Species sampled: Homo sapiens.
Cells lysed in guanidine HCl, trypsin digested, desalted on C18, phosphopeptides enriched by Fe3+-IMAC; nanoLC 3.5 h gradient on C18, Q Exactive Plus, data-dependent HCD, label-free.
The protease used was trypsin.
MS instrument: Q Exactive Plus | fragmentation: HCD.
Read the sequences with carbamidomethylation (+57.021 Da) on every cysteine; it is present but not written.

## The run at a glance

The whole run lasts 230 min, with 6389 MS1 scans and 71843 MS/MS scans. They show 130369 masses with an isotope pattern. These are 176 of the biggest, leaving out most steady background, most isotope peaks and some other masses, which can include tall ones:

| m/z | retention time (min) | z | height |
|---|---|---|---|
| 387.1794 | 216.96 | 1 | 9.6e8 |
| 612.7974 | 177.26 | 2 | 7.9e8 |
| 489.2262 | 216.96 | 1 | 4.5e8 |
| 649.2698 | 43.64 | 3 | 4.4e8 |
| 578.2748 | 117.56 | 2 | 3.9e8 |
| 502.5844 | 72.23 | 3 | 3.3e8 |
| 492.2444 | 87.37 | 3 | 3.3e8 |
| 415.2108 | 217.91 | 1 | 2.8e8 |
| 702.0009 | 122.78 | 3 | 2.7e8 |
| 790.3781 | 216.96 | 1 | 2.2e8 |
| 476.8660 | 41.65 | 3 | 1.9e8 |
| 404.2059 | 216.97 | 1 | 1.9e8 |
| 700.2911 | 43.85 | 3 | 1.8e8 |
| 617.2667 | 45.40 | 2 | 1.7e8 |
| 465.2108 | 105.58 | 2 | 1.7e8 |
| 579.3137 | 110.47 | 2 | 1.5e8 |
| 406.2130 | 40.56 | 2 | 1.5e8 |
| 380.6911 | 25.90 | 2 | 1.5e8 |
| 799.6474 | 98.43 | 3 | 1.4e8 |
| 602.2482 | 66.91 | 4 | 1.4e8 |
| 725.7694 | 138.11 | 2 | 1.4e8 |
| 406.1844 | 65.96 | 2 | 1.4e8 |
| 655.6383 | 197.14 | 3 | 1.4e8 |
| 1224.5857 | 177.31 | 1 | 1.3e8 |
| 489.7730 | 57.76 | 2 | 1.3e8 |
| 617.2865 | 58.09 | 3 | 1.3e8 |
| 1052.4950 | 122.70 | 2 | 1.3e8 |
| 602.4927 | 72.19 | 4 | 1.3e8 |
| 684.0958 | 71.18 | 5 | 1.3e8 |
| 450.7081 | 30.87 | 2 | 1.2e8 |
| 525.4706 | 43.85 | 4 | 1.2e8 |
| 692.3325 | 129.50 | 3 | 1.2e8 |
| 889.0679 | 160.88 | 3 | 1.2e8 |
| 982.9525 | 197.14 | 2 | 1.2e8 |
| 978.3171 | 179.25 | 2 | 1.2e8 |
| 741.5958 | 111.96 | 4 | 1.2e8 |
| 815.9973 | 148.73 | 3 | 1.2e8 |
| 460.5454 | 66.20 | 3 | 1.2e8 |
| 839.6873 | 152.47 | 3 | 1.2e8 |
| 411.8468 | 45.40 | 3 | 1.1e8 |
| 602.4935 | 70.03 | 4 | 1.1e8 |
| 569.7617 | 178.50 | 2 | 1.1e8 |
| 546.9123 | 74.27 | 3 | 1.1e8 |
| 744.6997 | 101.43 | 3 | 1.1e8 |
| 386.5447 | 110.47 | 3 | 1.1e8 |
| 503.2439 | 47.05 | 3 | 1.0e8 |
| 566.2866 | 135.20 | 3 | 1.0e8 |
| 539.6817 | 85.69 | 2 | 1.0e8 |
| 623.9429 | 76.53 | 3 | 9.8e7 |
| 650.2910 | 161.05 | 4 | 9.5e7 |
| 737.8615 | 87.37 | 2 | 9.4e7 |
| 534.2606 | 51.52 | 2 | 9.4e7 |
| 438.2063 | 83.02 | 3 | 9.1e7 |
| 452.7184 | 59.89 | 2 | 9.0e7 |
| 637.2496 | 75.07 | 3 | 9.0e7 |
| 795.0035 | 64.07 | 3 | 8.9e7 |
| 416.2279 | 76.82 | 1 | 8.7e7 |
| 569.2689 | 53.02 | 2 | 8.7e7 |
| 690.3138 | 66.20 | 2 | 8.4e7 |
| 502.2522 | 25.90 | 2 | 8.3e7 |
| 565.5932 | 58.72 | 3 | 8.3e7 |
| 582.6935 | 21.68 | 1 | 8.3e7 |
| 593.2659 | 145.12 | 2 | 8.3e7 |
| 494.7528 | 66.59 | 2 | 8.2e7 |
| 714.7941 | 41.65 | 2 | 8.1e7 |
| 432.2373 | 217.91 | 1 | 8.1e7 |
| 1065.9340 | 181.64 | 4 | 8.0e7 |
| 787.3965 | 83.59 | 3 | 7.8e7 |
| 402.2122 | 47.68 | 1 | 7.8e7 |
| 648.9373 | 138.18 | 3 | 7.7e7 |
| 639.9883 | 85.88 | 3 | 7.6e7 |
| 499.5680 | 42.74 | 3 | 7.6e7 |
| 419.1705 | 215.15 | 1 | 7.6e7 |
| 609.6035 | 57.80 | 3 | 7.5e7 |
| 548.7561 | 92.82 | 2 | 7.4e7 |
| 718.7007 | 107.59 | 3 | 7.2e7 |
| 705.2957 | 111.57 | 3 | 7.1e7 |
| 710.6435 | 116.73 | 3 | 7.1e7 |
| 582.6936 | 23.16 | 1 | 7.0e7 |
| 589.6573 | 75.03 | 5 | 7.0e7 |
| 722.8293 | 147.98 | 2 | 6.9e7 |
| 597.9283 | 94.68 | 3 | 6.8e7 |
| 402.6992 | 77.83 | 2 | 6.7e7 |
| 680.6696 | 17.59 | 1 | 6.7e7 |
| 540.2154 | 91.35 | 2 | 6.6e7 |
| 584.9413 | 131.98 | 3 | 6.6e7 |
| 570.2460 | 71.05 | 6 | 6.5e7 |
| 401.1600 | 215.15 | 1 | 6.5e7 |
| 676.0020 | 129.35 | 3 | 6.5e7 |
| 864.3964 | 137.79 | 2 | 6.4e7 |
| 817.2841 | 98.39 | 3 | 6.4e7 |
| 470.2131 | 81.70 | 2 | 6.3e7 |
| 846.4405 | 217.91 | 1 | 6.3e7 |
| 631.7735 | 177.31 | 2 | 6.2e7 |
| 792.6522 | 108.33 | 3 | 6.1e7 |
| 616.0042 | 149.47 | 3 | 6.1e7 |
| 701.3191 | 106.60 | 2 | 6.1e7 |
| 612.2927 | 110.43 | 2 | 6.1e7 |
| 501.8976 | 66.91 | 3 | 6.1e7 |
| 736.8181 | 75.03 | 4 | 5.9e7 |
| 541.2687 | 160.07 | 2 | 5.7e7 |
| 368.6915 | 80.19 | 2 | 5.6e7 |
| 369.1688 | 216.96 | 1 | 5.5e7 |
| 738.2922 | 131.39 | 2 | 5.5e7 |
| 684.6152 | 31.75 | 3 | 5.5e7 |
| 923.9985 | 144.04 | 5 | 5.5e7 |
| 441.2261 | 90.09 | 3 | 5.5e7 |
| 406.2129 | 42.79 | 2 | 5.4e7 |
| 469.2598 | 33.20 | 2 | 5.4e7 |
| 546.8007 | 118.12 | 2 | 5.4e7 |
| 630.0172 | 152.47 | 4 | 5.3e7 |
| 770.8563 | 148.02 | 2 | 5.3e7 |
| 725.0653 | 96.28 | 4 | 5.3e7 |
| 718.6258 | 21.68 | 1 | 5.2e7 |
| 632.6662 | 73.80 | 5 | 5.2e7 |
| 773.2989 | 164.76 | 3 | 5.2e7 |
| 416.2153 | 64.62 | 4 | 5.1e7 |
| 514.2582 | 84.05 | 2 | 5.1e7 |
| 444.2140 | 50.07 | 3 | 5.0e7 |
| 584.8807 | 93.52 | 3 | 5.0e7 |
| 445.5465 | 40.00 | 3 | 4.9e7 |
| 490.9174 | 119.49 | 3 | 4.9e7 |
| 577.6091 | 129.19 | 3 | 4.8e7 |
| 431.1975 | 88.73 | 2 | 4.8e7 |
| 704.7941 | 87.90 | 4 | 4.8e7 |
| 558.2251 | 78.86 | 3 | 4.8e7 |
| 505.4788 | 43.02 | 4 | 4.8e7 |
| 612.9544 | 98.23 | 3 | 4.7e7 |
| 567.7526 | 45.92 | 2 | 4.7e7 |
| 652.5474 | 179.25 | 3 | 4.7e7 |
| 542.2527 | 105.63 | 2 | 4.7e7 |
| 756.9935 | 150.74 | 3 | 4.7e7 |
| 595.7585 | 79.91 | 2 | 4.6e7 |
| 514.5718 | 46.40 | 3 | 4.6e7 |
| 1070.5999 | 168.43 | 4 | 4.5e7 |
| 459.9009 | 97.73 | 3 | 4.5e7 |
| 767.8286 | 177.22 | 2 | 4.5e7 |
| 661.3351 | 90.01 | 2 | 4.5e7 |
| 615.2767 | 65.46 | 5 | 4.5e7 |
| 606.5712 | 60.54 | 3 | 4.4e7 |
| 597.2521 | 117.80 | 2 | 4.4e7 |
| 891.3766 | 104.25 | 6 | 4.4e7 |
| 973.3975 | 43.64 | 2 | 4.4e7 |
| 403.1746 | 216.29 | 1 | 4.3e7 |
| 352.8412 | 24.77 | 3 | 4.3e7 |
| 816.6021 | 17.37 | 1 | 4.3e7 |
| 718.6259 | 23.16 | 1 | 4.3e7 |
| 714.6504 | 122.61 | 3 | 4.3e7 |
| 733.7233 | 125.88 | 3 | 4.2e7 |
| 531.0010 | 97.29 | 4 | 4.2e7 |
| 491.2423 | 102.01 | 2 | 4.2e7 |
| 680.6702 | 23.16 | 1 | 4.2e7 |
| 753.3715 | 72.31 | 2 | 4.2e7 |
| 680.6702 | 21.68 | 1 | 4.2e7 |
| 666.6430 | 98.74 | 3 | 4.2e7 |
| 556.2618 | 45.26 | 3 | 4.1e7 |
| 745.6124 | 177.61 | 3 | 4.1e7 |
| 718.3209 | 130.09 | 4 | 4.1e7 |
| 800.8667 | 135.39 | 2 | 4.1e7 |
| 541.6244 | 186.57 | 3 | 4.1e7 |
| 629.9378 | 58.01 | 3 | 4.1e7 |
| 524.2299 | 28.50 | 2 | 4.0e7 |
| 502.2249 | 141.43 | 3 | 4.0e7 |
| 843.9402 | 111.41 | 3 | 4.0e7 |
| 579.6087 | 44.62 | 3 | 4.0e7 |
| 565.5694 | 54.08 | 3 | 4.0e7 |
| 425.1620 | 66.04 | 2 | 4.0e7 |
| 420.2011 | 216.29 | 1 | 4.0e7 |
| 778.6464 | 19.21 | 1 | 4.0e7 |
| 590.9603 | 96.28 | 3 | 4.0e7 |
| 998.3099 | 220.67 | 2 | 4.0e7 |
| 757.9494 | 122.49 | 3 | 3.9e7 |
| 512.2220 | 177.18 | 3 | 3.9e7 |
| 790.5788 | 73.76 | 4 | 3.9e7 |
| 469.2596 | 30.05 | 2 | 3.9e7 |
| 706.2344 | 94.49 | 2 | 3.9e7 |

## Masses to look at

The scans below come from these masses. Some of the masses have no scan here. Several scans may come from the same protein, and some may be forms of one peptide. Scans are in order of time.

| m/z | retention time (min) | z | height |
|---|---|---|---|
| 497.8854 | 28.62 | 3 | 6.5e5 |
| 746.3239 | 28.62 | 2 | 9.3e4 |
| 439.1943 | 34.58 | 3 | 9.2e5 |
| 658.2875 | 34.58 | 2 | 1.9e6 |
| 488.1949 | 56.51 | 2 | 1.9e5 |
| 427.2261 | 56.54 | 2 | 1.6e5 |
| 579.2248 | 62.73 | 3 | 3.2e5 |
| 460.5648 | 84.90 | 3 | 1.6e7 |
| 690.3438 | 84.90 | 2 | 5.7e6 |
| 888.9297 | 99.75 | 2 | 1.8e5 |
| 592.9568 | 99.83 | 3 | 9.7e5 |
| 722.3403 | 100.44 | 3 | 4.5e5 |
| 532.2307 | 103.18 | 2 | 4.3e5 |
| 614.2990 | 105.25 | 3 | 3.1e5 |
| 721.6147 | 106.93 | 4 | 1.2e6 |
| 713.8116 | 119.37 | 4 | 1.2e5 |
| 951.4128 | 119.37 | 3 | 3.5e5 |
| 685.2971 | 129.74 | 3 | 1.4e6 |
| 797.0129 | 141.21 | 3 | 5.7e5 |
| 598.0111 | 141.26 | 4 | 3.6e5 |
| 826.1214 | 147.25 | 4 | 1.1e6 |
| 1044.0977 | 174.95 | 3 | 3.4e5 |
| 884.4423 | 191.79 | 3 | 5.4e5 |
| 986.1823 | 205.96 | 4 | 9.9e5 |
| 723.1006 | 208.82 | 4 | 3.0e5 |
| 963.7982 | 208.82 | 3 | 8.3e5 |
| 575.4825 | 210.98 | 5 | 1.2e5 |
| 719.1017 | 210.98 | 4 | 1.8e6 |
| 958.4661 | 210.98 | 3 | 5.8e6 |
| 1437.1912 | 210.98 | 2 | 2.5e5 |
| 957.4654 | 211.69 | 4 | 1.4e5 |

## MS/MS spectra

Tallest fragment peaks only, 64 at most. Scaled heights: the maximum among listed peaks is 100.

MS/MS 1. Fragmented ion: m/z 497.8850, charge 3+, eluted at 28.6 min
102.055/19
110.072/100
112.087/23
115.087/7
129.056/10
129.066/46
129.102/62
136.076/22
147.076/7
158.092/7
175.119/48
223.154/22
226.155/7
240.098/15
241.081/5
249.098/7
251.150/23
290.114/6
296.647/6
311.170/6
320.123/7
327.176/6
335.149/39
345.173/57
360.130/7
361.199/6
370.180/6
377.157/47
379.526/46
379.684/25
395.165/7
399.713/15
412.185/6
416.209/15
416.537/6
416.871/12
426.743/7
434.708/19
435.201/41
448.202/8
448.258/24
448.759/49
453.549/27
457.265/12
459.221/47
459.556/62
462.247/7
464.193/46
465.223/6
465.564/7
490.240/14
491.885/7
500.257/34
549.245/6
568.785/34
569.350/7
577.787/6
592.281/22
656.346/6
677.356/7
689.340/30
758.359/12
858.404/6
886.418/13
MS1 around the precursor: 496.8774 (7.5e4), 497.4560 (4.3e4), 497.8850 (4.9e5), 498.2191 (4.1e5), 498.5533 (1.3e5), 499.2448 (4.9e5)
Peak assignments:
a1	102.055
Imm-H	110.072
Imm-R-17	112.087
y1-17	158.092
y1	175.119
int. HL-28	223.154
int. PK	226.155
b2-18	240.098
b2-17	241.081
int. HL	251.150
y4^2	296.647
y2	335.149
y5^2	345.173
b3-18	377.157
y6-98^2	379.684
b3	395.165
y9^3	412.185
y3	464.193
p-98^3	465.223
b4-18	490.240
p-18^3	491.885
y8-98^2	500.257
y8^2	549.245
y9-98^2	568.785
y4	592.281
y5	689.340
y6-98	758.359
y7-98	886.418
Peptide candidates:
* EQHLQS(ph)PKECR (confidence 99%)
From: Semaphorin-4A (SEMA4A, Q9H3S1)

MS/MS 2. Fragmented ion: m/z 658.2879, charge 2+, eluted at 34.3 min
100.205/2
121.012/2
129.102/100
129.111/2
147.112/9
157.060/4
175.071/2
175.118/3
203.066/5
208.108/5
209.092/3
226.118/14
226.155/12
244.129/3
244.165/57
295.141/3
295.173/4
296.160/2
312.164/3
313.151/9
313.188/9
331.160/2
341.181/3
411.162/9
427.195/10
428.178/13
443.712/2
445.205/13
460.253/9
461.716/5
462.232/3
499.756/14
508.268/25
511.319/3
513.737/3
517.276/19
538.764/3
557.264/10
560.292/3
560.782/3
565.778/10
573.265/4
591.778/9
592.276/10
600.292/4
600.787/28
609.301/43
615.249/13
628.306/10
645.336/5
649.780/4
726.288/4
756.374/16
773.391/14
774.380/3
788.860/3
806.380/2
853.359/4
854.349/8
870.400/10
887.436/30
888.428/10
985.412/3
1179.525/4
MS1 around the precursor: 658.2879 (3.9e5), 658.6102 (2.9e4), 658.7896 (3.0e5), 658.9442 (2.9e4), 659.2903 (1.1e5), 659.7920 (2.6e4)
Peak assignments:
y1-18	129.102
y1	147.112
a2	175.071
b2	203.066
y2-18	226.155
int. DK	244.129
y2	244.165
b3-18	313.151
y3-98	313.188
b3	331.160
y3	411.162
b4-18	427.195
b4-17	428.178
b4	445.205
y4-98	460.253
y9-98^2	508.268
y5-98	517.276
y9^2	557.264
y10-98^2	565.778
b5	573.265
p-98^2	609.301
y5	615.249
y6-98	645.336
p-17^2	649.780
y6-17	726.288
y7-98	773.391
y7-18	853.359
y7-17	854.349
y8-98	887.436
y8	985.412
Peptide candidates:
* SDKNQQGFS(ph)PK (confidence 99%)
From: Kinesin-like protein KIF15 (KIF15, Q9NS87)

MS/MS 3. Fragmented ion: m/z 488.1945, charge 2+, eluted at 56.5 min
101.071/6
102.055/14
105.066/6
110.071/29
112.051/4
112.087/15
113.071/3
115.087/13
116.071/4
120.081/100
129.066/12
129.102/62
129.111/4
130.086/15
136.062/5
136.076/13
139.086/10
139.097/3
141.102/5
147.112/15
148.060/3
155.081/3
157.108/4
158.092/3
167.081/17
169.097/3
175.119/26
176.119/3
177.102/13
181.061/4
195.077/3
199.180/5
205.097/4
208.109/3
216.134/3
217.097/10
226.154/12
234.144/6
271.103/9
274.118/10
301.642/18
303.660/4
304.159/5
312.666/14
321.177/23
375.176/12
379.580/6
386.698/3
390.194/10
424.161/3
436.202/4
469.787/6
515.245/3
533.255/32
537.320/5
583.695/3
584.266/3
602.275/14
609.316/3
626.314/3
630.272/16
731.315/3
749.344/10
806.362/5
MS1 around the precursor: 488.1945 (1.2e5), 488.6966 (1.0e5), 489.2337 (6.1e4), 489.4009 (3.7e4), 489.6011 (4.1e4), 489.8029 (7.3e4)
Peak assignments:
a2	101.071
Imm-F	120.081
b2	129.066
y1-18	129.102
y1-17	130.086
y1	147.112
int. GF-28	177.102
int. GF	205.097
y2-18	216.134
y2	234.144
y6-98^2	301.642
y3	321.177
y7-98^2	375.176
y7^2	424.161
y4	436.202
y5-18	515.245
y5	533.255
y6-98	602.275
y7-98	749.344
y8-98	806.362
Peptide candidates:
* AGFS(ph)PDSSK (confidence 99%)
From: Mediator of RNA polymerase II transcription subunit 26 (MED26, O95402)

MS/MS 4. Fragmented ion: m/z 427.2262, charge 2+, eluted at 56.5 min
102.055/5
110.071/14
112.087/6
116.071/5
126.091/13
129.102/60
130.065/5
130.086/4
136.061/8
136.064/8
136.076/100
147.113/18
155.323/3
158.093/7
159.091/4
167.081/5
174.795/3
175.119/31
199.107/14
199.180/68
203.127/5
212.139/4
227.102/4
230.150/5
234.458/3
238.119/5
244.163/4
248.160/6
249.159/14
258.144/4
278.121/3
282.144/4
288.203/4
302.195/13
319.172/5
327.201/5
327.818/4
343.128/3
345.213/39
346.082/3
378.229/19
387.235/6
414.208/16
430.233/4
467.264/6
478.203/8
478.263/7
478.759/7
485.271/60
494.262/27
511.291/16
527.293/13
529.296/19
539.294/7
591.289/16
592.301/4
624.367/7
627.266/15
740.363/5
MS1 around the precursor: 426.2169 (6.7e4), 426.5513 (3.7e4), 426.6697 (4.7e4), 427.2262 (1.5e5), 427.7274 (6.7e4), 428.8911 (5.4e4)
Peak assignments:
y1-18	129.102
y1-17	130.086
y1	147.113
a2	199.180
y2-18	230.150
y2	248.160
y3-18	327.201
y3	345.213
y5-98	529.296
y6	740.363
Peptide candidates:
* IIT(ph)TPTK (confidence 70%)
* IITT(ph)PTK (confidence 30%)
Same sequence; the site is what is uncertain.
From: Kinesin-like protein KIF15 (KIF15, Q9NS87)

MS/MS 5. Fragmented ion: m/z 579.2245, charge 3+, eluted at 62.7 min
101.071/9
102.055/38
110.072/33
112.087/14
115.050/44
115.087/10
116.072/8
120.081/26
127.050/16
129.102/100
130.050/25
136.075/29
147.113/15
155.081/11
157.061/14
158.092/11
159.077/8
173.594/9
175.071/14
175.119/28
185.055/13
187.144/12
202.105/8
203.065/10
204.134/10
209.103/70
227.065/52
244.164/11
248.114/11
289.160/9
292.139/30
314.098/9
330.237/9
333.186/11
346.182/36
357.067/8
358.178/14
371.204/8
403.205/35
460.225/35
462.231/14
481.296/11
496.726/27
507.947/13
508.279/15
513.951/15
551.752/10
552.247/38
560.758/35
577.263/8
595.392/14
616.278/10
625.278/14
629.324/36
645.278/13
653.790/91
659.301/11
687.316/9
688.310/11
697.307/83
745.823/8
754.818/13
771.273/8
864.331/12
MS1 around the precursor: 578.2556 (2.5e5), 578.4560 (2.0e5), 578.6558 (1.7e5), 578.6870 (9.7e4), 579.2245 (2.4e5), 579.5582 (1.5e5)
Peak assignments:
Imm-E	102.055
Imm-R-17	112.087
y1-17	158.092
y1	175.119
y3	333.186
y4	462.231
y5	577.263
b7	771.273
y8	864.331
Peptide candidates:
* KMSGADT(ph)VGDDDEASR isolated at M+2 (confidence 35%)
* KMS(ph)GADTVGDDDEASR isolated at M+2 (confidence 30%)
Same sequence; the site is what is uncertain.
From: Regulator of G-protein signaling 3 (RGS3, P49796), if the peptide is right

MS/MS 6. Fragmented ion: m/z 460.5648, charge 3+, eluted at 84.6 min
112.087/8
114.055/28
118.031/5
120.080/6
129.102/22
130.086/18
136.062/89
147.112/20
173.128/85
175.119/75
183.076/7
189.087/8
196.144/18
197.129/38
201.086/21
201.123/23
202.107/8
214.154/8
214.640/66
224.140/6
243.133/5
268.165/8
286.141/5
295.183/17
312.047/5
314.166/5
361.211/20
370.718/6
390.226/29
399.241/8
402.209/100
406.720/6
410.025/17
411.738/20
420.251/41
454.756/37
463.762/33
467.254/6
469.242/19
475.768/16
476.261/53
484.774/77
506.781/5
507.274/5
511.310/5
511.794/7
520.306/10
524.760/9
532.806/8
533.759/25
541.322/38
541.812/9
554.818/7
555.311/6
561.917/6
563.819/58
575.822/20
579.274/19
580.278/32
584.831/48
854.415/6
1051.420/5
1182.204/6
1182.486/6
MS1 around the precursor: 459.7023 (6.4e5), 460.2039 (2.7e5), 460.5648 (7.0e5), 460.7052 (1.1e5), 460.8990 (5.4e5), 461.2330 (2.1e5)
Peak assignments:
Imm-R-17	112.087
b1	114.055
y1	175.119
b2-18	183.076
b2	201.086
y3^2	214.640
b3	314.166
y6-98^2	370.718
y7-98^2	420.251
y7^2	469.242
y8-98^2	484.774
y8-18^2	524.760
y8^2	533.759
y9-98^2	541.322
y10-98^2	584.831
Peptide candidates:
* (ac)-ASLEVSRS(ph)PRR (confidence 90%)
* (ac)-ASLEVS(ph)RSPRR (confidence 5%)
Same sequence; the site is what is uncertain.
From: Dolichol-phosphate mannosyltransferase subunit 1 (DPM1, O60762)

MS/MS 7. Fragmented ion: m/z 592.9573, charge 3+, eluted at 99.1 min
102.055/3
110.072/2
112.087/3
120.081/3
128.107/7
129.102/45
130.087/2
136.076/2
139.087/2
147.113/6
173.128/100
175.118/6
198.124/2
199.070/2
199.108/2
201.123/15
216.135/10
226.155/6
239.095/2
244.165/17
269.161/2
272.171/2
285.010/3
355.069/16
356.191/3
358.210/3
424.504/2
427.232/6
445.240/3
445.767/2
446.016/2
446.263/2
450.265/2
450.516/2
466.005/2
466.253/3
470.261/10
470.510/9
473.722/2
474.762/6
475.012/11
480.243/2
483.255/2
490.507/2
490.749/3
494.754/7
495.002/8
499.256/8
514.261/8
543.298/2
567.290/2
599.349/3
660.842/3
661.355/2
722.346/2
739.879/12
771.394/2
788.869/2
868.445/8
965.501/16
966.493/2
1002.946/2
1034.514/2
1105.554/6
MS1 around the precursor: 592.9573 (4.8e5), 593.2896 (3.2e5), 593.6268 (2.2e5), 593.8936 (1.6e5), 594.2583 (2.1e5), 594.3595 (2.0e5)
Peak assignments:
y1-18	129.102
y1-17	130.087
y1	147.113
a2	173.128
int. SK-18	198.124
b2	201.123
int. SK	216.135
y2-18	226.155
y2	244.165
int. LQN	356.191
y3	358.210
int. PPGDL	480.243
y9^2	483.255
y5	599.349
y13-98^2	660.842
y15-98^2	739.879
y7	771.394
y15^2	788.869
y8	868.445
y9	965.501
y11-98	1105.554
Peptide candidates:
* SISASKAS(ph)PPGDLQNPK (confidence 98%)
From: DNA fragmentation factor subunit alpha (DFFA, O00273)

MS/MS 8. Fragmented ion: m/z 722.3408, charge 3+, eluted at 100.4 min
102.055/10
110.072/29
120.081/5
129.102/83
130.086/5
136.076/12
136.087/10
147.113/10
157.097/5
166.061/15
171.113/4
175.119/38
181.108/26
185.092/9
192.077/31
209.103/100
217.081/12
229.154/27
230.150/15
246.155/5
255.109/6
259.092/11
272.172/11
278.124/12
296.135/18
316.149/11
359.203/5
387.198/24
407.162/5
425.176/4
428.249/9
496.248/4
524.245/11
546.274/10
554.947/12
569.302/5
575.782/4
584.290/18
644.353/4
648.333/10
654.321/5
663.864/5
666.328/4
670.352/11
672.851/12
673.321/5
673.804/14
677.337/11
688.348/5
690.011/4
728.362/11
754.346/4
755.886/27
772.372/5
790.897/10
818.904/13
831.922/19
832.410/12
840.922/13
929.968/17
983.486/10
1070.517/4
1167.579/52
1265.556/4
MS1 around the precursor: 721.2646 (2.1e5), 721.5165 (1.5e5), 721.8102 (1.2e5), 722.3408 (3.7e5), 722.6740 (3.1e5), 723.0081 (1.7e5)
Peak assignments:
Imm-E	102.055
Imm-H	110.072
Imm-F	120.081
int. PS-28	157.097
y1	175.119
a2	181.108
int. PS	185.092
b2	209.103
int. SE	217.081
int. TK	230.150
b3-18	278.124
b3	296.135
int. SEV	316.149
y3	387.198
b4-18	407.162
b4	425.176
a5	496.248
b5	524.245
y5-98	569.302
y11-98^2	584.290
y12-98^2	648.333
y6-98	670.352
b7-18	754.346
b7	772.372
b16-98^2	840.922
y17-98^2	929.968
y9-98	983.486
y10-98	1070.517
y11-98	1167.579
y11	1265.556
Peptide candidates:
* AHSEVFTKPSGQQTLS(ph)PDR (confidence 95%)
From: Zinc finger protein 40 (HIVEP1, P15822)

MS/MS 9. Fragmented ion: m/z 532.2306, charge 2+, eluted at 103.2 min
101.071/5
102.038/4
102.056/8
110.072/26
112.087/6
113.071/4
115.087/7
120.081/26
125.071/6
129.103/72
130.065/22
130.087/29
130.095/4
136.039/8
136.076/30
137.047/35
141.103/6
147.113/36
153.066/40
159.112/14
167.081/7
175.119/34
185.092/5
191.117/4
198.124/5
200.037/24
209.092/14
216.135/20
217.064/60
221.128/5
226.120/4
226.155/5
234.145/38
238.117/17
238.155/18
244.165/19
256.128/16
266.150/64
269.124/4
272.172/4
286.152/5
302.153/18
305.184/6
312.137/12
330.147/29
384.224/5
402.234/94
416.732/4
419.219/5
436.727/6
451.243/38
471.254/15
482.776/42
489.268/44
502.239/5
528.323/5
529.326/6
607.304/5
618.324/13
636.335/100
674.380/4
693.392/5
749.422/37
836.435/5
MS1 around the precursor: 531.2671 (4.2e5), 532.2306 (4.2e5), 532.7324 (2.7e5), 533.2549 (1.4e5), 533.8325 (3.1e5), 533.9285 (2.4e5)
Peak assignments:
Imm-F	120.081
y1-18	129.103
y1-17	130.087
y1	147.113
int. SP-18	167.081
int. SP	185.092
y2-18	216.135
b2-98	217.064
y2	234.145
int. SPA-18	238.117
int. SPA	256.128
y3	305.184
b3-98	330.147
y4-18	384.224
y4	402.234
y5-18	471.254
y5	489.268
y6-18	618.324
y6	636.335
y7	749.422
Peptide candidates:
* S(ph)M(ox)IFSPASK (confidence 99%)
From: Stromal interaction molecule 2 (STIM2, Q9P246)

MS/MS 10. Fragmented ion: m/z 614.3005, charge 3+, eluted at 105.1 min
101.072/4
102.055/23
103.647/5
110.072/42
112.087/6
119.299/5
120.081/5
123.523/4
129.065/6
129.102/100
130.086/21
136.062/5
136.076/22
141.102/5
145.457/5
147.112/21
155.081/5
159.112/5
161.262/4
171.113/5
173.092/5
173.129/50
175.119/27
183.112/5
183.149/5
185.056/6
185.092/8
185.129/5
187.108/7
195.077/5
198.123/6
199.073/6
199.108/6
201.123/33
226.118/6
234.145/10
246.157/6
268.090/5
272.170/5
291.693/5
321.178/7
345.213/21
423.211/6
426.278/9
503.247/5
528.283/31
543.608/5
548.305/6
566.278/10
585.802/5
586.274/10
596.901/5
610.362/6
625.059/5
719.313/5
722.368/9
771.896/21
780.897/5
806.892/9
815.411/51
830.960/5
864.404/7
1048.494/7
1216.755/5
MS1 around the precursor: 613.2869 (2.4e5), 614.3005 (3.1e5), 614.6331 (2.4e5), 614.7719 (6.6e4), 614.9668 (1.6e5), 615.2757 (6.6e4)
Peak assignments:
Imm-Q	101.072
Imm-E	102.055
Imm-R-17	112.087
y1-18	129.102
y1-17	130.086
y1	147.112
a2	173.129
b2-18	183.112
b2	201.123
y2	234.145
y3	321.178
y6	566.278
y14-98^2	722.368
y15-98^2	771.896
y16-98^2	815.411
y16^2	864.404
y10	1048.494
Peptide candidates:
* ISVGRLS(ph)PQQESSASSK (confidence 95%)
From: Zinc finger protein 40 (HIVEP1, P15822)

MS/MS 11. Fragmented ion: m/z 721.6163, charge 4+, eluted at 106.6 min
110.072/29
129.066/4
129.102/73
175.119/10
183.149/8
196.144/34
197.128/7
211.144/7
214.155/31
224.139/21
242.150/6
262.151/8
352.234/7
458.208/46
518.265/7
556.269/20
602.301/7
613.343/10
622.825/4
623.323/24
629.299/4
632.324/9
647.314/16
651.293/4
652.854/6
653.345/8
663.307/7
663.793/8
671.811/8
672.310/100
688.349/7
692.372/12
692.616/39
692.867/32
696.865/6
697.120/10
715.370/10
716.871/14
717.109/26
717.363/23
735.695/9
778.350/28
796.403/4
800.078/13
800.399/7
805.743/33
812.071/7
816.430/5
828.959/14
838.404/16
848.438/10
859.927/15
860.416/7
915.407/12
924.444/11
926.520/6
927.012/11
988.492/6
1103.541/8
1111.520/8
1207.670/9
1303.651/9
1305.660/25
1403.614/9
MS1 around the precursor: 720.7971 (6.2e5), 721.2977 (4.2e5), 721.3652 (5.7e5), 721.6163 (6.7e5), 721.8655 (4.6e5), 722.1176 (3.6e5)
Peak assignments:
Imm-H	110.072
y1	175.119
a2	214.155
b2-18	224.139
b2	242.150
y2	262.151
b3-18	352.234
y7^2	458.208
y4	518.265
y9^2	556.269
y5-18	629.299
y5	647.314
p-98^4	696.865
p-98^4 iso1	697.120
p-17^4	717.109
p-17^4 iso1	717.363
y6	778.350
y21^3	838.404
y15-98^2	859.927
y7	915.407
y16-98^2	924.444
y17-98^2	988.492
y9	1111.520
b23-98^2	1305.660
Peptide candidates:
* QIKPLTQKEPVRADS(ph)PVHMEQQSR isolated at M+1 (confidence 99%)
From: Mediator of RNA polymerase II transcription subunit 26 (MED26, O95402)

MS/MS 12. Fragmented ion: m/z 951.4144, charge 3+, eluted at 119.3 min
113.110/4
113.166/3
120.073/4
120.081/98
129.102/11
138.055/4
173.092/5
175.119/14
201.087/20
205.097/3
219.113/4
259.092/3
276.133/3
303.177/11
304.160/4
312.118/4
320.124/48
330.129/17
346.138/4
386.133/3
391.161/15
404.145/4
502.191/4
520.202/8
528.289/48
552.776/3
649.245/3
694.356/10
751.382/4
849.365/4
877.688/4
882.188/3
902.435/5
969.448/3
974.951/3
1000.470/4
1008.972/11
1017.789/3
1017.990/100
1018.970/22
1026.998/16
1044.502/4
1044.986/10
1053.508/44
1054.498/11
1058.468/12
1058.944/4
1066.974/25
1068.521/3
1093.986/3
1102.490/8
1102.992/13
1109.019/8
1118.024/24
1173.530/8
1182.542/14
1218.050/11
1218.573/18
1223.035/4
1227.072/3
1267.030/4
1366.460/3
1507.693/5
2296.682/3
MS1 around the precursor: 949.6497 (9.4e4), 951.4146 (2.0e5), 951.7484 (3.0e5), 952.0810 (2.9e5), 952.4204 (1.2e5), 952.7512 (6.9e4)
Peak assignments:
Imm-F	120.081
int. AE-28	173.092
y1	175.119
int. AE	201.087
int. GF	205.097
int. FA	219.113
int. EE	259.092
int. GFA	276.133
y3	303.177
int. AEE-18	312.118
b3	320.124
int. AEE	330.129
b4	391.161
b5-18	502.191
b5	520.202
y5	528.289
b6	649.245
y7-98	694.356
y8-98	751.382
y8	849.365
y22-98^2	1017.990
y23-98^2	1053.508
y22-17^2	1058.468
y22^2	1066.974
y23-17^2	1093.986
y23^2	1102.490
y23^2 iso1	1102.992
y24-98^2	1118.024
y25-98^2	1182.542
y25-17^2	1223.035
Peptide candidates:
* DGFAEEAPSTSRGPGGSQGSQGPS(ph)PQGAR (confidence 90%)
From: Non-structural maintenance of chromosomes element 3 homolog (NSMCE3, Q96MG7)

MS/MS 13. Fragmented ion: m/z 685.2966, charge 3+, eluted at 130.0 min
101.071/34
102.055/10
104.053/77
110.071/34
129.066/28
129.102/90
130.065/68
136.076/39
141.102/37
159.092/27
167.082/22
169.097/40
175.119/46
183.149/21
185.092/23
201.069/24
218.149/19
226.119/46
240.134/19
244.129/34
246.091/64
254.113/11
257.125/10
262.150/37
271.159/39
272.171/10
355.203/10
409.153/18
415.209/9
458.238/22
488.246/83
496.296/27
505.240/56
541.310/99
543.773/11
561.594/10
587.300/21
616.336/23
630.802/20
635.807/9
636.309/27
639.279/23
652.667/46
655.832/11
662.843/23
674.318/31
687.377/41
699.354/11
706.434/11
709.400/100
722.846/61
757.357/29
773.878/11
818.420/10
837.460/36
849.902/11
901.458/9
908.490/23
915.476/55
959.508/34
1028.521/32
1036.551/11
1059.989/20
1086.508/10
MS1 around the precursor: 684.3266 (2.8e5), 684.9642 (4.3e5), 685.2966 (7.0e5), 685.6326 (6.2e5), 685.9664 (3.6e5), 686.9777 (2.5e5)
Peak assignments:
a2	101.071
Imm-E	102.055
Imm-M	104.053
b2	129.066
Imm-W	159.092
y1	175.119
b4	257.125
y2	262.150
y8^2	458.238
y4	488.246
y10^2	543.773
y5	616.336
y12^2	630.802
y13^2	674.318
y6	687.377
y14^2	722.846
y15-98^2	757.357
y7	818.420
y8	915.476
Peptide candidates:
* GAAGWS(ph)PSSSGNPMAKPESR (confidence 99%)
From: Peroxynitrite isomerase THAP4 (THAP4, Q8WY91)

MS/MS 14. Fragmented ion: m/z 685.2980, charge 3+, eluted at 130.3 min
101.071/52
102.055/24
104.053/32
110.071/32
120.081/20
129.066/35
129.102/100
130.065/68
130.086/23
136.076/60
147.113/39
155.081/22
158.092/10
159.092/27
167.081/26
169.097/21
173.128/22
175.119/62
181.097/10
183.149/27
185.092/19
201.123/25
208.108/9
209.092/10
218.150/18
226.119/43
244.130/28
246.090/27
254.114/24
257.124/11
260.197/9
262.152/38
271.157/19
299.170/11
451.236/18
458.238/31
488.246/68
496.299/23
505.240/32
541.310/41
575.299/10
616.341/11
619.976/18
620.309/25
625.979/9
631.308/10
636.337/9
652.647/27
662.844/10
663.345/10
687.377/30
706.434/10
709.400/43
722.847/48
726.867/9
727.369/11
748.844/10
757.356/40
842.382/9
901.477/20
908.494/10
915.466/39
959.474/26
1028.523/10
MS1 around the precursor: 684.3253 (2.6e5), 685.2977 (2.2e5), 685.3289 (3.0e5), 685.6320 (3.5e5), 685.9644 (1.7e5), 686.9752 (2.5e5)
Same precursor as scan 13 and at about the same time. Shared peaks include scan 13's y1, y2, y4, y5, y6, y8, y8^2 and y14^2.
Peak assignments:
a2	101.071
Imm-E	102.055
Imm-M	104.053
b2	129.066
y1-17	158.092
Imm-W	159.092
y1	175.119
b4	257.124
y2	262.152
y8^2	458.238
y4	488.246
y5	616.341
p-98^3	652.647
y6	687.377
y14^2	722.847
y15-98^2	757.356
y8	915.466
Peptide candidates:
* GAAGWS(ph)PSSSGNPMAKPESR (confidence 95%)
From: Peroxynitrite isomerase THAP4 (THAP4, Q8WY91)

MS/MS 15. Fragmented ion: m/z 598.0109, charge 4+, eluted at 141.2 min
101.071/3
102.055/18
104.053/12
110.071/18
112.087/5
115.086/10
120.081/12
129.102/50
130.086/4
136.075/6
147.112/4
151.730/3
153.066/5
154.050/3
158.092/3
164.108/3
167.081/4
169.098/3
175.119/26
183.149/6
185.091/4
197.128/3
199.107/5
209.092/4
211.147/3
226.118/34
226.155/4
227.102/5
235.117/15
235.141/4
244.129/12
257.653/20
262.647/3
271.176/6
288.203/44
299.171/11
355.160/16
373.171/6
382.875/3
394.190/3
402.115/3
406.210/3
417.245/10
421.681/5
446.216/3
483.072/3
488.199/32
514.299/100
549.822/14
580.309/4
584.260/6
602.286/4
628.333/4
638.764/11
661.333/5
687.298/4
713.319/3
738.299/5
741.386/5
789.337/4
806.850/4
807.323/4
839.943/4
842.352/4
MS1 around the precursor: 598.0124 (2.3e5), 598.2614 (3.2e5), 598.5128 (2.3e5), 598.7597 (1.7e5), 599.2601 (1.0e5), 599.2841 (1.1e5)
Peak assignments:
Imm-Q	101.071
Imm-E	102.055
Imm-M	104.053
Imm-H	110.071
Imm-R-17	112.087
y1-17	158.092
int. SP-18	167.081
y1	175.119
int. SP	185.091
b2-18	226.118
b2-17	227.102
int. PH	235.117
b2	244.129
y4^2	257.653
y2-17	271.176
y2	288.203
b3-18	355.160
b3	373.171
y7-98^2	394.190
y3	417.245
b7^2	421.681
b4	488.199
y4	514.299
b11-18^2	638.764
y5	661.333
b12-18^2	687.298
b7	842.352
Peptide candidates:
* DKEDPQEMPHSPLGS(ph)M(ox)PEIR (confidence 85%)
* DKEDPQEM(ox)PHS(ph)PLGSMPEIR (confidence 10%)
* DKEDPQEM(ox)PHSPLGS(ph)MPEIR (confidence 5%)
Same sequence; the site is what is uncertain.
From: Sp110 nuclear body protein (SP110, Q9HB58)

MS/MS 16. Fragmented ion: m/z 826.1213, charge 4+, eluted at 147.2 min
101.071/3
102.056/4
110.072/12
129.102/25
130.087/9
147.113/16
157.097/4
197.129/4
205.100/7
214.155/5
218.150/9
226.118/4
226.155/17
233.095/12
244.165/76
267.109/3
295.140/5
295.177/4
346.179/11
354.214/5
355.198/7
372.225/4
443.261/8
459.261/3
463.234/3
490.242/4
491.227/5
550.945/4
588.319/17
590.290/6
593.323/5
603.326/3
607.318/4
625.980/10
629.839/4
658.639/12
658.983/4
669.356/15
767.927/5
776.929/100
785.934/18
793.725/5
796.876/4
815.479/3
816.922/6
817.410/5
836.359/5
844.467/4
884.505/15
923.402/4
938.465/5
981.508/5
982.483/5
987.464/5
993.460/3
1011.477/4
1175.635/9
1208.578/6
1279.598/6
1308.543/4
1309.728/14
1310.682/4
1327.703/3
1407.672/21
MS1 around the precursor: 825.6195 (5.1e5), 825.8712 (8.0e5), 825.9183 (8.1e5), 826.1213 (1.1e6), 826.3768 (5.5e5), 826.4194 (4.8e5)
Peak assignments:
a1	101.071
Imm-E	102.056
Imm-H	110.072
y1-18	129.102
y1-17	130.087
y1	147.113
a2	214.155
y2	218.150
b4-18	490.242
b4-17	491.227
y10^2	588.319
b5-17	590.290
b5	607.318
y11-98^2	629.839
y16^3	658.639
b7-17	836.359
y7	844.467
y16-98^2	938.465
y16^2	987.464
y10	1175.635
b12-18	1308.543
Peptide candidates:
* QLEHVMDSAAEDPQS(ph)PKT(ph)PPHFQTHLAK isolated at M+2 (confidence 85%)
From: Kinesin-like protein KIF15 (KIF15, Q9NS87)

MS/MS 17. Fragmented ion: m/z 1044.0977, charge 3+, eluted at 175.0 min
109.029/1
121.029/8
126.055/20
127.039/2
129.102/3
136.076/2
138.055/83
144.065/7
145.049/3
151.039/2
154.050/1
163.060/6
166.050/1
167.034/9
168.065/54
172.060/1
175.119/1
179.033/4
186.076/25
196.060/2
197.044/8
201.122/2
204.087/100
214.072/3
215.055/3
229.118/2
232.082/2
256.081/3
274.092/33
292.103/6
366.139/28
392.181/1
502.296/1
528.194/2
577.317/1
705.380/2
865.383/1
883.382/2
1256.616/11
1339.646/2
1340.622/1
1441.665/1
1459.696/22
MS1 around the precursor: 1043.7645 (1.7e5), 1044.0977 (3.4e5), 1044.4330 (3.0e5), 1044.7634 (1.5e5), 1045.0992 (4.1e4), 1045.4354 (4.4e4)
Peak assignments:
y1-18	129.102
Imm-Y	136.076
oxonium HexNAc fragment	138.055
oxonium HexNAc fragment	144.065
oxonium HexNAc-2H2O	168.065
oxonium HexNAc-H2O	186.076
a2	201.122
oxonium HexNAc	204.087
b2	229.118
oxonium NeuAc-H2O	274.092
oxonium NeuAc	292.103
oxonium HexHexNAc	366.139
b3	392.181
y5	502.296
oxonium Hex2HexNAc	528.194
b8-18	865.383
b8	883.382
Y0	1256.616
Y1	1459.696
Peptide candidates:
* DIYTFDGALN(HexNAc3Hex6NeuAc1)K isolated at M+1 (confidence 90%)
From: Leukocyte surface antigen CD47 (CD47, Q08722)

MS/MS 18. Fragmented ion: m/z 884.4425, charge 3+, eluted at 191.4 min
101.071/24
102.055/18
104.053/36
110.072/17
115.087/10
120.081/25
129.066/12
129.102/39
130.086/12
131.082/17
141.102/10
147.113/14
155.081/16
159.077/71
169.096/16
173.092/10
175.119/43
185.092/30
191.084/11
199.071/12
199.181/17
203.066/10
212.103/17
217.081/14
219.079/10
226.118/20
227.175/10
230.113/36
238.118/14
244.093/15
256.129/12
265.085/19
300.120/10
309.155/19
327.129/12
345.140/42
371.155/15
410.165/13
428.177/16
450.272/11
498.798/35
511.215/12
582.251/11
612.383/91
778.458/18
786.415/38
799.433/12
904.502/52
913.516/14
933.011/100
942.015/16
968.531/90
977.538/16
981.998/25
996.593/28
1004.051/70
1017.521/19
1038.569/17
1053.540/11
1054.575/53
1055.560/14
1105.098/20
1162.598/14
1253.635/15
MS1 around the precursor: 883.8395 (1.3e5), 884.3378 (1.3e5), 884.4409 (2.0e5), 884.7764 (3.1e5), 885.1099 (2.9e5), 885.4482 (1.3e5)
Peak assignments:
Imm-Q	101.071
Imm-F	120.081
int. GA	129.066
a2	131.082
int. GP	155.081
b2	159.077
int. TA	173.092
y1	175.119
int. DT-18	199.071
b3-18	212.103
int. DT	217.081
int. AGP	226.118
b3	230.113
int. GAD	244.093
b4-18	327.129
b4	345.140
b5-18	428.177
y6	612.383
y8-98	778.458
y14-98^2	799.433
y16-98^2	904.502
y17-98^2	933.011
y18-98^2	968.531
y17^2	981.998
y19-98^2	1004.051
y18^2	1017.521
y10-98	1038.569
y20-98^2	1054.575
y21-98^2	1105.098
Peptide candidates:
* TGADTTAAGPLFQQRPYPS(ph)PGAVLR (confidence 99%)
From: Polyglutamine-binding protein 1 (PQBP1, O60828)

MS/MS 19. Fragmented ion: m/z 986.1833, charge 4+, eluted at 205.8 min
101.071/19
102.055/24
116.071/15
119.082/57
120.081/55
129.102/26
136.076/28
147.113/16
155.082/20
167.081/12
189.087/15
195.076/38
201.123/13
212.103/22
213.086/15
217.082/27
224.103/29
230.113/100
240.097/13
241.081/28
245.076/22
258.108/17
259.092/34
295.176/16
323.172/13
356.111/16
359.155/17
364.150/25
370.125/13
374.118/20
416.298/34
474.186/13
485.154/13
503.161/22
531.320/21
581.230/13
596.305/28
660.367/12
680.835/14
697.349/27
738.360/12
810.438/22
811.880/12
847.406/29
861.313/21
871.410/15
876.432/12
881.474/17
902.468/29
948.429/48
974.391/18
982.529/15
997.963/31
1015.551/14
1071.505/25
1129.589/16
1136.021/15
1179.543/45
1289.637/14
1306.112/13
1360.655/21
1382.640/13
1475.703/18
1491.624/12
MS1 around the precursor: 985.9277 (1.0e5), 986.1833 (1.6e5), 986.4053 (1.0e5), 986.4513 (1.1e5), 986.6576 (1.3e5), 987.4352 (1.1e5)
Peak assignments:
Imm-Q	101.071
Imm-E	102.055
Imm-F	120.081
y1-18	129.102
y1	147.113
int. PG	155.082
int. ST	189.087
int. IS	201.123
b2-18	212.103
b2-17	213.086
int. SE	217.082
b2	230.113
int. QE-18	240.097
int. EE-18	241.081
int. ED	245.076
int. QE	258.108
int. EE	259.092
int. EDE-18	356.111
b3	359.155
int. SEF	364.150
int. EDE	374.118
y3	416.298
b4	474.186
int. EDEE	503.161
y4	531.320
y5	660.367
y11^2	680.835
y12^2	738.360
y13^2	811.880
y14^2	847.406
b7	861.313
y7	902.468
y16^2	948.429
b8	974.391
y17^2	997.963
y8	1015.551
y18^2	1071.505
y9	1129.589
y19^2	1136.021
y20^2	1179.543
y10	1289.637
y23^2	1306.112
y11	1360.655
y12	1475.703
Peptide candidates:
* TQEDEEEISTS(ph)PGVSEFVSDAFDACNLNQEDLRK isolated at M+2 (confidence 80%)
* TQEDEEEIS(ph)TSPGVSEFVSDAFDACNLNQEDLRK isolated at M+2 (confidence 15%)
* TQEDEEEIST(ph)SPGVSEFVSDAFDACNLNQEDLRK isolated at M+2 (confidence 5%)
Same sequence; the site is what is uncertain.
From: Synapse-associated protein 1 (SYAP1, Q96A49)

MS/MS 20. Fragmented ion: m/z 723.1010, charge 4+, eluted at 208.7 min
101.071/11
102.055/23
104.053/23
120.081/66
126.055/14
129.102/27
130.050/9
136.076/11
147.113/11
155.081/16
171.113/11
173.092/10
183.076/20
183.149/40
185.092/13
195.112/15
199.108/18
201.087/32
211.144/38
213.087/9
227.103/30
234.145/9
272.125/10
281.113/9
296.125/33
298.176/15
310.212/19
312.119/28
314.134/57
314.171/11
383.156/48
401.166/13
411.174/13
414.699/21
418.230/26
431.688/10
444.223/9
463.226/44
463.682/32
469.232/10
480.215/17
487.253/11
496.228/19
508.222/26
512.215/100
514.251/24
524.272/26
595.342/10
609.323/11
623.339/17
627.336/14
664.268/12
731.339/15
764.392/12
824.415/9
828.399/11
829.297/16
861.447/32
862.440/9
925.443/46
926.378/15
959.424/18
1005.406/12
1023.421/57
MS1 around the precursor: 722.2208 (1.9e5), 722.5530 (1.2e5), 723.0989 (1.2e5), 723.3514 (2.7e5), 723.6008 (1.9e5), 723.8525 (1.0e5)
Peak assignments:
Imm-Q	101.071
a1	102.055
Imm-M	104.053
y1-18	129.102
y1	147.113
int. GL	171.113
a2	173.092
b2-18	183.076
int. PI-28	183.149
int. SP	185.092
int. PP	195.112
int. TP	199.108
b2	201.087
int. PI	211.144
int. PE	227.103
y2	234.145
int. AEA	272.125
int. PES-18	296.125
int. SPI	298.176
int. PIV	310.212
b3-18	312.119
int. PES	314.134
int. EAL	314.171
b4-18	383.156
b4	401.166
y8-98^2	414.699
y4	418.230
y9-98^2	463.226
y9-64^2	480.215
y5-98	487.253
y9^2	512.215
b5	514.251
int. PESPI	524.272
b6-18	609.323
int. PESPIV	623.339
b6	627.336
y7-98	731.339
b8-18	824.415
y8-98	828.399
y9-98	925.443
y9-64	959.424
y9-18	1005.406
y9	1023.421
Peptide candidates:
* EAEALLQSMGLTPESPIVPPPM(ox)S(ph)PSSK (confidence 90%)
From: Isoform 2B of Cytoplasmic dynein 1 intermediate chain 2 (DYNC1I2, Q13409-2)

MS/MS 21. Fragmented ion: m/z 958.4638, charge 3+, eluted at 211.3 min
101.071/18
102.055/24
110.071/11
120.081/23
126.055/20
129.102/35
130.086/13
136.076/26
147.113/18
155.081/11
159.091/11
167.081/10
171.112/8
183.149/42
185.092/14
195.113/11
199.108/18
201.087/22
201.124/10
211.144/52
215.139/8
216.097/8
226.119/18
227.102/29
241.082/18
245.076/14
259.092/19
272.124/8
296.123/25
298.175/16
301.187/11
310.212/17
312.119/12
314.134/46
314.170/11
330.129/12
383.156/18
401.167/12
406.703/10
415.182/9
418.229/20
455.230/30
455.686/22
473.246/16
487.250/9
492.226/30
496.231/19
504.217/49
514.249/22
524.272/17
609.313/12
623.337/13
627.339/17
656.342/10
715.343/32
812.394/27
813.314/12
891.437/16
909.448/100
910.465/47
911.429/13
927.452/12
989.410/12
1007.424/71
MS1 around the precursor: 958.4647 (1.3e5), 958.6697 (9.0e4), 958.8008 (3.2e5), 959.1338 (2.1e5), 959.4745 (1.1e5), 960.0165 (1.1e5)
Against scan 20, the neutral mass is about 16.01 Da lighter. The peaks in common include scan 20's b2, b4, b5, b6, y1 and y4. Shifted by that mass, divided by the ion's charge: scan 20's y9 to 1007.424, y9^2 to 504.217.
Peak assignments:
Imm-Q	101.071
a1	102.055
y1-18	129.102
y1-17	130.086
y1	147.113
int. SP-18	167.081
int. GL	171.112
int. PI-28	183.149
int. SP	185.092
int. PP	195.113
int. TP	199.108
b2	201.087
int. PI	211.144
int. LT	215.139
int. QS	216.097
int. PE	227.102
int. AEA	272.124
int. PES-18	296.123
int. SPI	298.175
int. PIV	310.212
b3-18	312.119
int. PES	314.134
int. EAL	314.170
b3	330.129
b4-18	383.156
b4	401.167
y8-98^2	406.703
int. TPES	415.182
y4	418.229
y9-98^2	455.230
y8^2	455.686
y5-98	487.250
y9^2	504.217
b5	514.249
int. PESPI	524.272
int. PESPIV	623.337
b6	627.339
y7-98	715.343
y8-98	812.394
y7	813.314
y9-98	909.448
y9-18	989.410
y9	1007.424
Peptide candidates:
* EAEALLQSMGLTPESPIVPPPMS(ph)PSSK (confidence 90%)
From: Isoform 2B of Cytoplasmic dynein 1 intermediate chain 2 (DYNC1I2, Q13409-2)

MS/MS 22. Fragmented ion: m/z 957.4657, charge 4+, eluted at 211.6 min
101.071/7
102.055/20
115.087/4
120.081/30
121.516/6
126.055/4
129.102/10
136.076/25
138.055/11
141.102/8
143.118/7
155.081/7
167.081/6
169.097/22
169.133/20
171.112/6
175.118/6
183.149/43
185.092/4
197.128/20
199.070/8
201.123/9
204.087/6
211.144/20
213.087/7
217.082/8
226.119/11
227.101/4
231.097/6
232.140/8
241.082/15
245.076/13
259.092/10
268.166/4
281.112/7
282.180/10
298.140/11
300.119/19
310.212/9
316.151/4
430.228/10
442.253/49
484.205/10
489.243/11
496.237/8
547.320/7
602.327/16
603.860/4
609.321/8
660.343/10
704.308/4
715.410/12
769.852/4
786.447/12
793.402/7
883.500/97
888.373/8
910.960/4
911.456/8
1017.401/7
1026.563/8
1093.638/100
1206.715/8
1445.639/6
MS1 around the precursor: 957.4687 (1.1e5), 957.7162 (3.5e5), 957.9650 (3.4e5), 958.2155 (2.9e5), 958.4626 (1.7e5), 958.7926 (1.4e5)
Peak assignments:
Imm-Q	101.071
Imm-E	102.055
int. PG	155.081
int. PS-18	167.081
b2-18	169.097
int. PV-28	169.133
y1	175.118
int. LP-28	183.149
int. PS	185.092
int. PV	197.128
int. SE-18	199.070
int. LS	201.123
int. LP	211.144
int. DP	213.087
int. SE	217.082
int. EP	227.101
y2	232.140
int. DE	245.076
int. LPA	282.180
b3-18	298.140
int. PSD	300.119
int. PVL	310.212
b3	316.151
y8^2	442.253
int. PSPSD	484.205
y4	489.243
int. PSDPV	496.237
y10^2	547.320
y5	602.327
y11^2	603.860
int. PSDPVL	609.321
y6	715.410
y7	786.447
y8	883.500
y10	1093.638
y11	1206.715
b14	1445.639
Peptide candidates:
* VSEPGTSSQQSDEILSES(ph)PSPSDPVLPLPALIQEGR (confidence 40%)
* VSEPGTSSQQSDEILSESPS(ph)PSDPVLPLPALIQEGR (confidence 25%)
* VSEPGTSSQQSDEILS(ph)ESPSPSDPVLPLPALIQEGR (confidence 10%)
* VSEPGTSSQQSDEILSESPSPS(ph)DPVLPLPALIQEGR (confidence 5%)
Same sequence; the site is what is uncertain.
From: Sp110 nuclear body protein (SP110, Q9HB58)

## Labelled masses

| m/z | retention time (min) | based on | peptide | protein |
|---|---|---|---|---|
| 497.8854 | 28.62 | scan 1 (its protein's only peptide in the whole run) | EQHLQS(ph)PKECR | SEMA4A (rests on one peptide) |
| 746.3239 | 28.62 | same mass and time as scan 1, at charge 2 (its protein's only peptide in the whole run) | EQHLQS(ph)PKECR | SEMA4A (rests on one peptide) |
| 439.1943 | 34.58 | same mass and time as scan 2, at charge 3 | SDKNQQGFS(ph)PK | KIF15 |
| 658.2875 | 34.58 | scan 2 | SDKNQQGFS(ph)PK | KIF15 |
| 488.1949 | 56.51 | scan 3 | AGFS(ph)PDSSK | MED26 |
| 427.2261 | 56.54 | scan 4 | IIT(ph)TPTK (site uncertain) | KIF15 |
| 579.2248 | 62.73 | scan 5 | KMSGADT(ph)VGDDDEASR isolated at M+2 (only a guess) | RGS3, if the peptide is right |
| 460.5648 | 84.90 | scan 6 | (ac)-ASLEVSRS(ph)PRR (site uncertain) | DPM1 |
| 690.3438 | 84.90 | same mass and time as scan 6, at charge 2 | (ac)-ASLEVSRS(ph)PRR (site uncertain) | DPM1 |
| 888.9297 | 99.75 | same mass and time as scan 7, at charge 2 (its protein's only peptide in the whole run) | SISASKAS(ph)PPGDLQNPK | DFFA (rests on one peptide) |
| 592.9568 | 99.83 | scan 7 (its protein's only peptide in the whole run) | SISASKAS(ph)PPGDLQNPK | DFFA (rests on one peptide) |
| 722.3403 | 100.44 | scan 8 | AHSEVFTKPSGQQTLS(ph)PDR | HIVEP1 |
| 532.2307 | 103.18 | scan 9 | S(ph)M(ox)IFSPASK | STIM2 |
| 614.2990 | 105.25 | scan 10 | ISVGRLS(ph)PQQESSASSK | HIVEP1 |
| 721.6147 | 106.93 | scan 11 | QIKPLTQKEPVRADS(ph)PVHMEQQSR isolated at M+1 | MED26 |
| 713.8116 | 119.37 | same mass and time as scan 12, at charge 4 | DGFAEEAPSTSRGPGGSQGSQGPS(ph)PQGAR | NSMCE3 |
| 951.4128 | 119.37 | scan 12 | DGFAEEAPSTSRGPGGSQGSQGPS(ph)PQGAR | NSMCE3 |
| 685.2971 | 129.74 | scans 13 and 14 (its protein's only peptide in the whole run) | GAAGWS(ph)PSSSGNPMAKPESR | THAP4 (rests on one peptide) |
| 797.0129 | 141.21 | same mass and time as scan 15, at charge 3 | DKEDPQEMPHSPLGS(ph)M(ox)PEIR (site uncertain) | SP110 |
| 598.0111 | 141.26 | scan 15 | DKEDPQEMPHSPLGS(ph)M(ox)PEIR (site uncertain) | SP110 |
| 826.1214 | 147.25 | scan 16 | QLEHVMDSAAEDPQS(ph)PKT(ph)PPHFQTHLAK isolated at M+2 | KIF15 |
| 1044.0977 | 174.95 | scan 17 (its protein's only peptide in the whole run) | DIYTFDGALN(HexNAc3Hex6NeuAc1)K isolated at M+1 | CD47 (rests on one peptide) |
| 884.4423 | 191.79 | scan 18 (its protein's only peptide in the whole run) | TGADTTAAGPLFQQRPYPS(ph)PGAVLR | PQBP1 (rests on one peptide) |
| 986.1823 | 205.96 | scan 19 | TQEDEEEISTS(ph)PGVSEFVSDAFDACNLNQEDLRK isolated at M+2 (site uncertain) | SYAP1 |
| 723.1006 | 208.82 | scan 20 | EAEALLQSMGLTPESPIVPPPM(ox)S(ph)PSSK | DYNC1I2 |
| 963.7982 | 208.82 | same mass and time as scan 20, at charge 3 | EAEALLQSMGLTPESPIVPPPM(ox)S(ph)PSSK | DYNC1I2 |
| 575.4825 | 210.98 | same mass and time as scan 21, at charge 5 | EAEALLQSMGLTPESPIVPPPMS(ph)PSSK | DYNC1I2 |
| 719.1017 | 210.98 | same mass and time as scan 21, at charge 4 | EAEALLQSMGLTPESPIVPPPMS(ph)PSSK | DYNC1I2 |
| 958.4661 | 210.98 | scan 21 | EAEALLQSMGLTPESPIVPPPMS(ph)PSSK | DYNC1I2 |
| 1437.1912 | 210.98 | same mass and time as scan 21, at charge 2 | EAEALLQSMGLTPESPIVPPPMS(ph)PSSK | DYNC1I2 |
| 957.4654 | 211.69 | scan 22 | VSEPGTSSQQSDEILSES(ph)PSPSDPVLPLPALIQEGR (site uncertain) | SP110 |

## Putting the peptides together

- Scans 2, 4 and 16: 3 peptides of Kinesin-like protein KIF15 (KIF15, Q9NS87). These scans cover residues 560-570, 658-664 and 1127-1154 of its 1388 residues.
- Scans 3 and 11: 2 peptides of Mediator of RNA polymerase II transcription subunit 26 (MED26, O95402). These scans cover residues 370-378 and 433-456 of its 600 residues.
- Scans 8 and 10: 2 peptides of Zinc finger protein 40 (HIVEP1, P15822). These scans cover residues 1729-1745 and 2667-2685 of its 2718 residues.
- Scans 15 and 22: 2 peptides of Sp110 nuclear body protein (SP110, Q9HB58). These scans cover residues 156-191 and 234-253 of its 689 residues.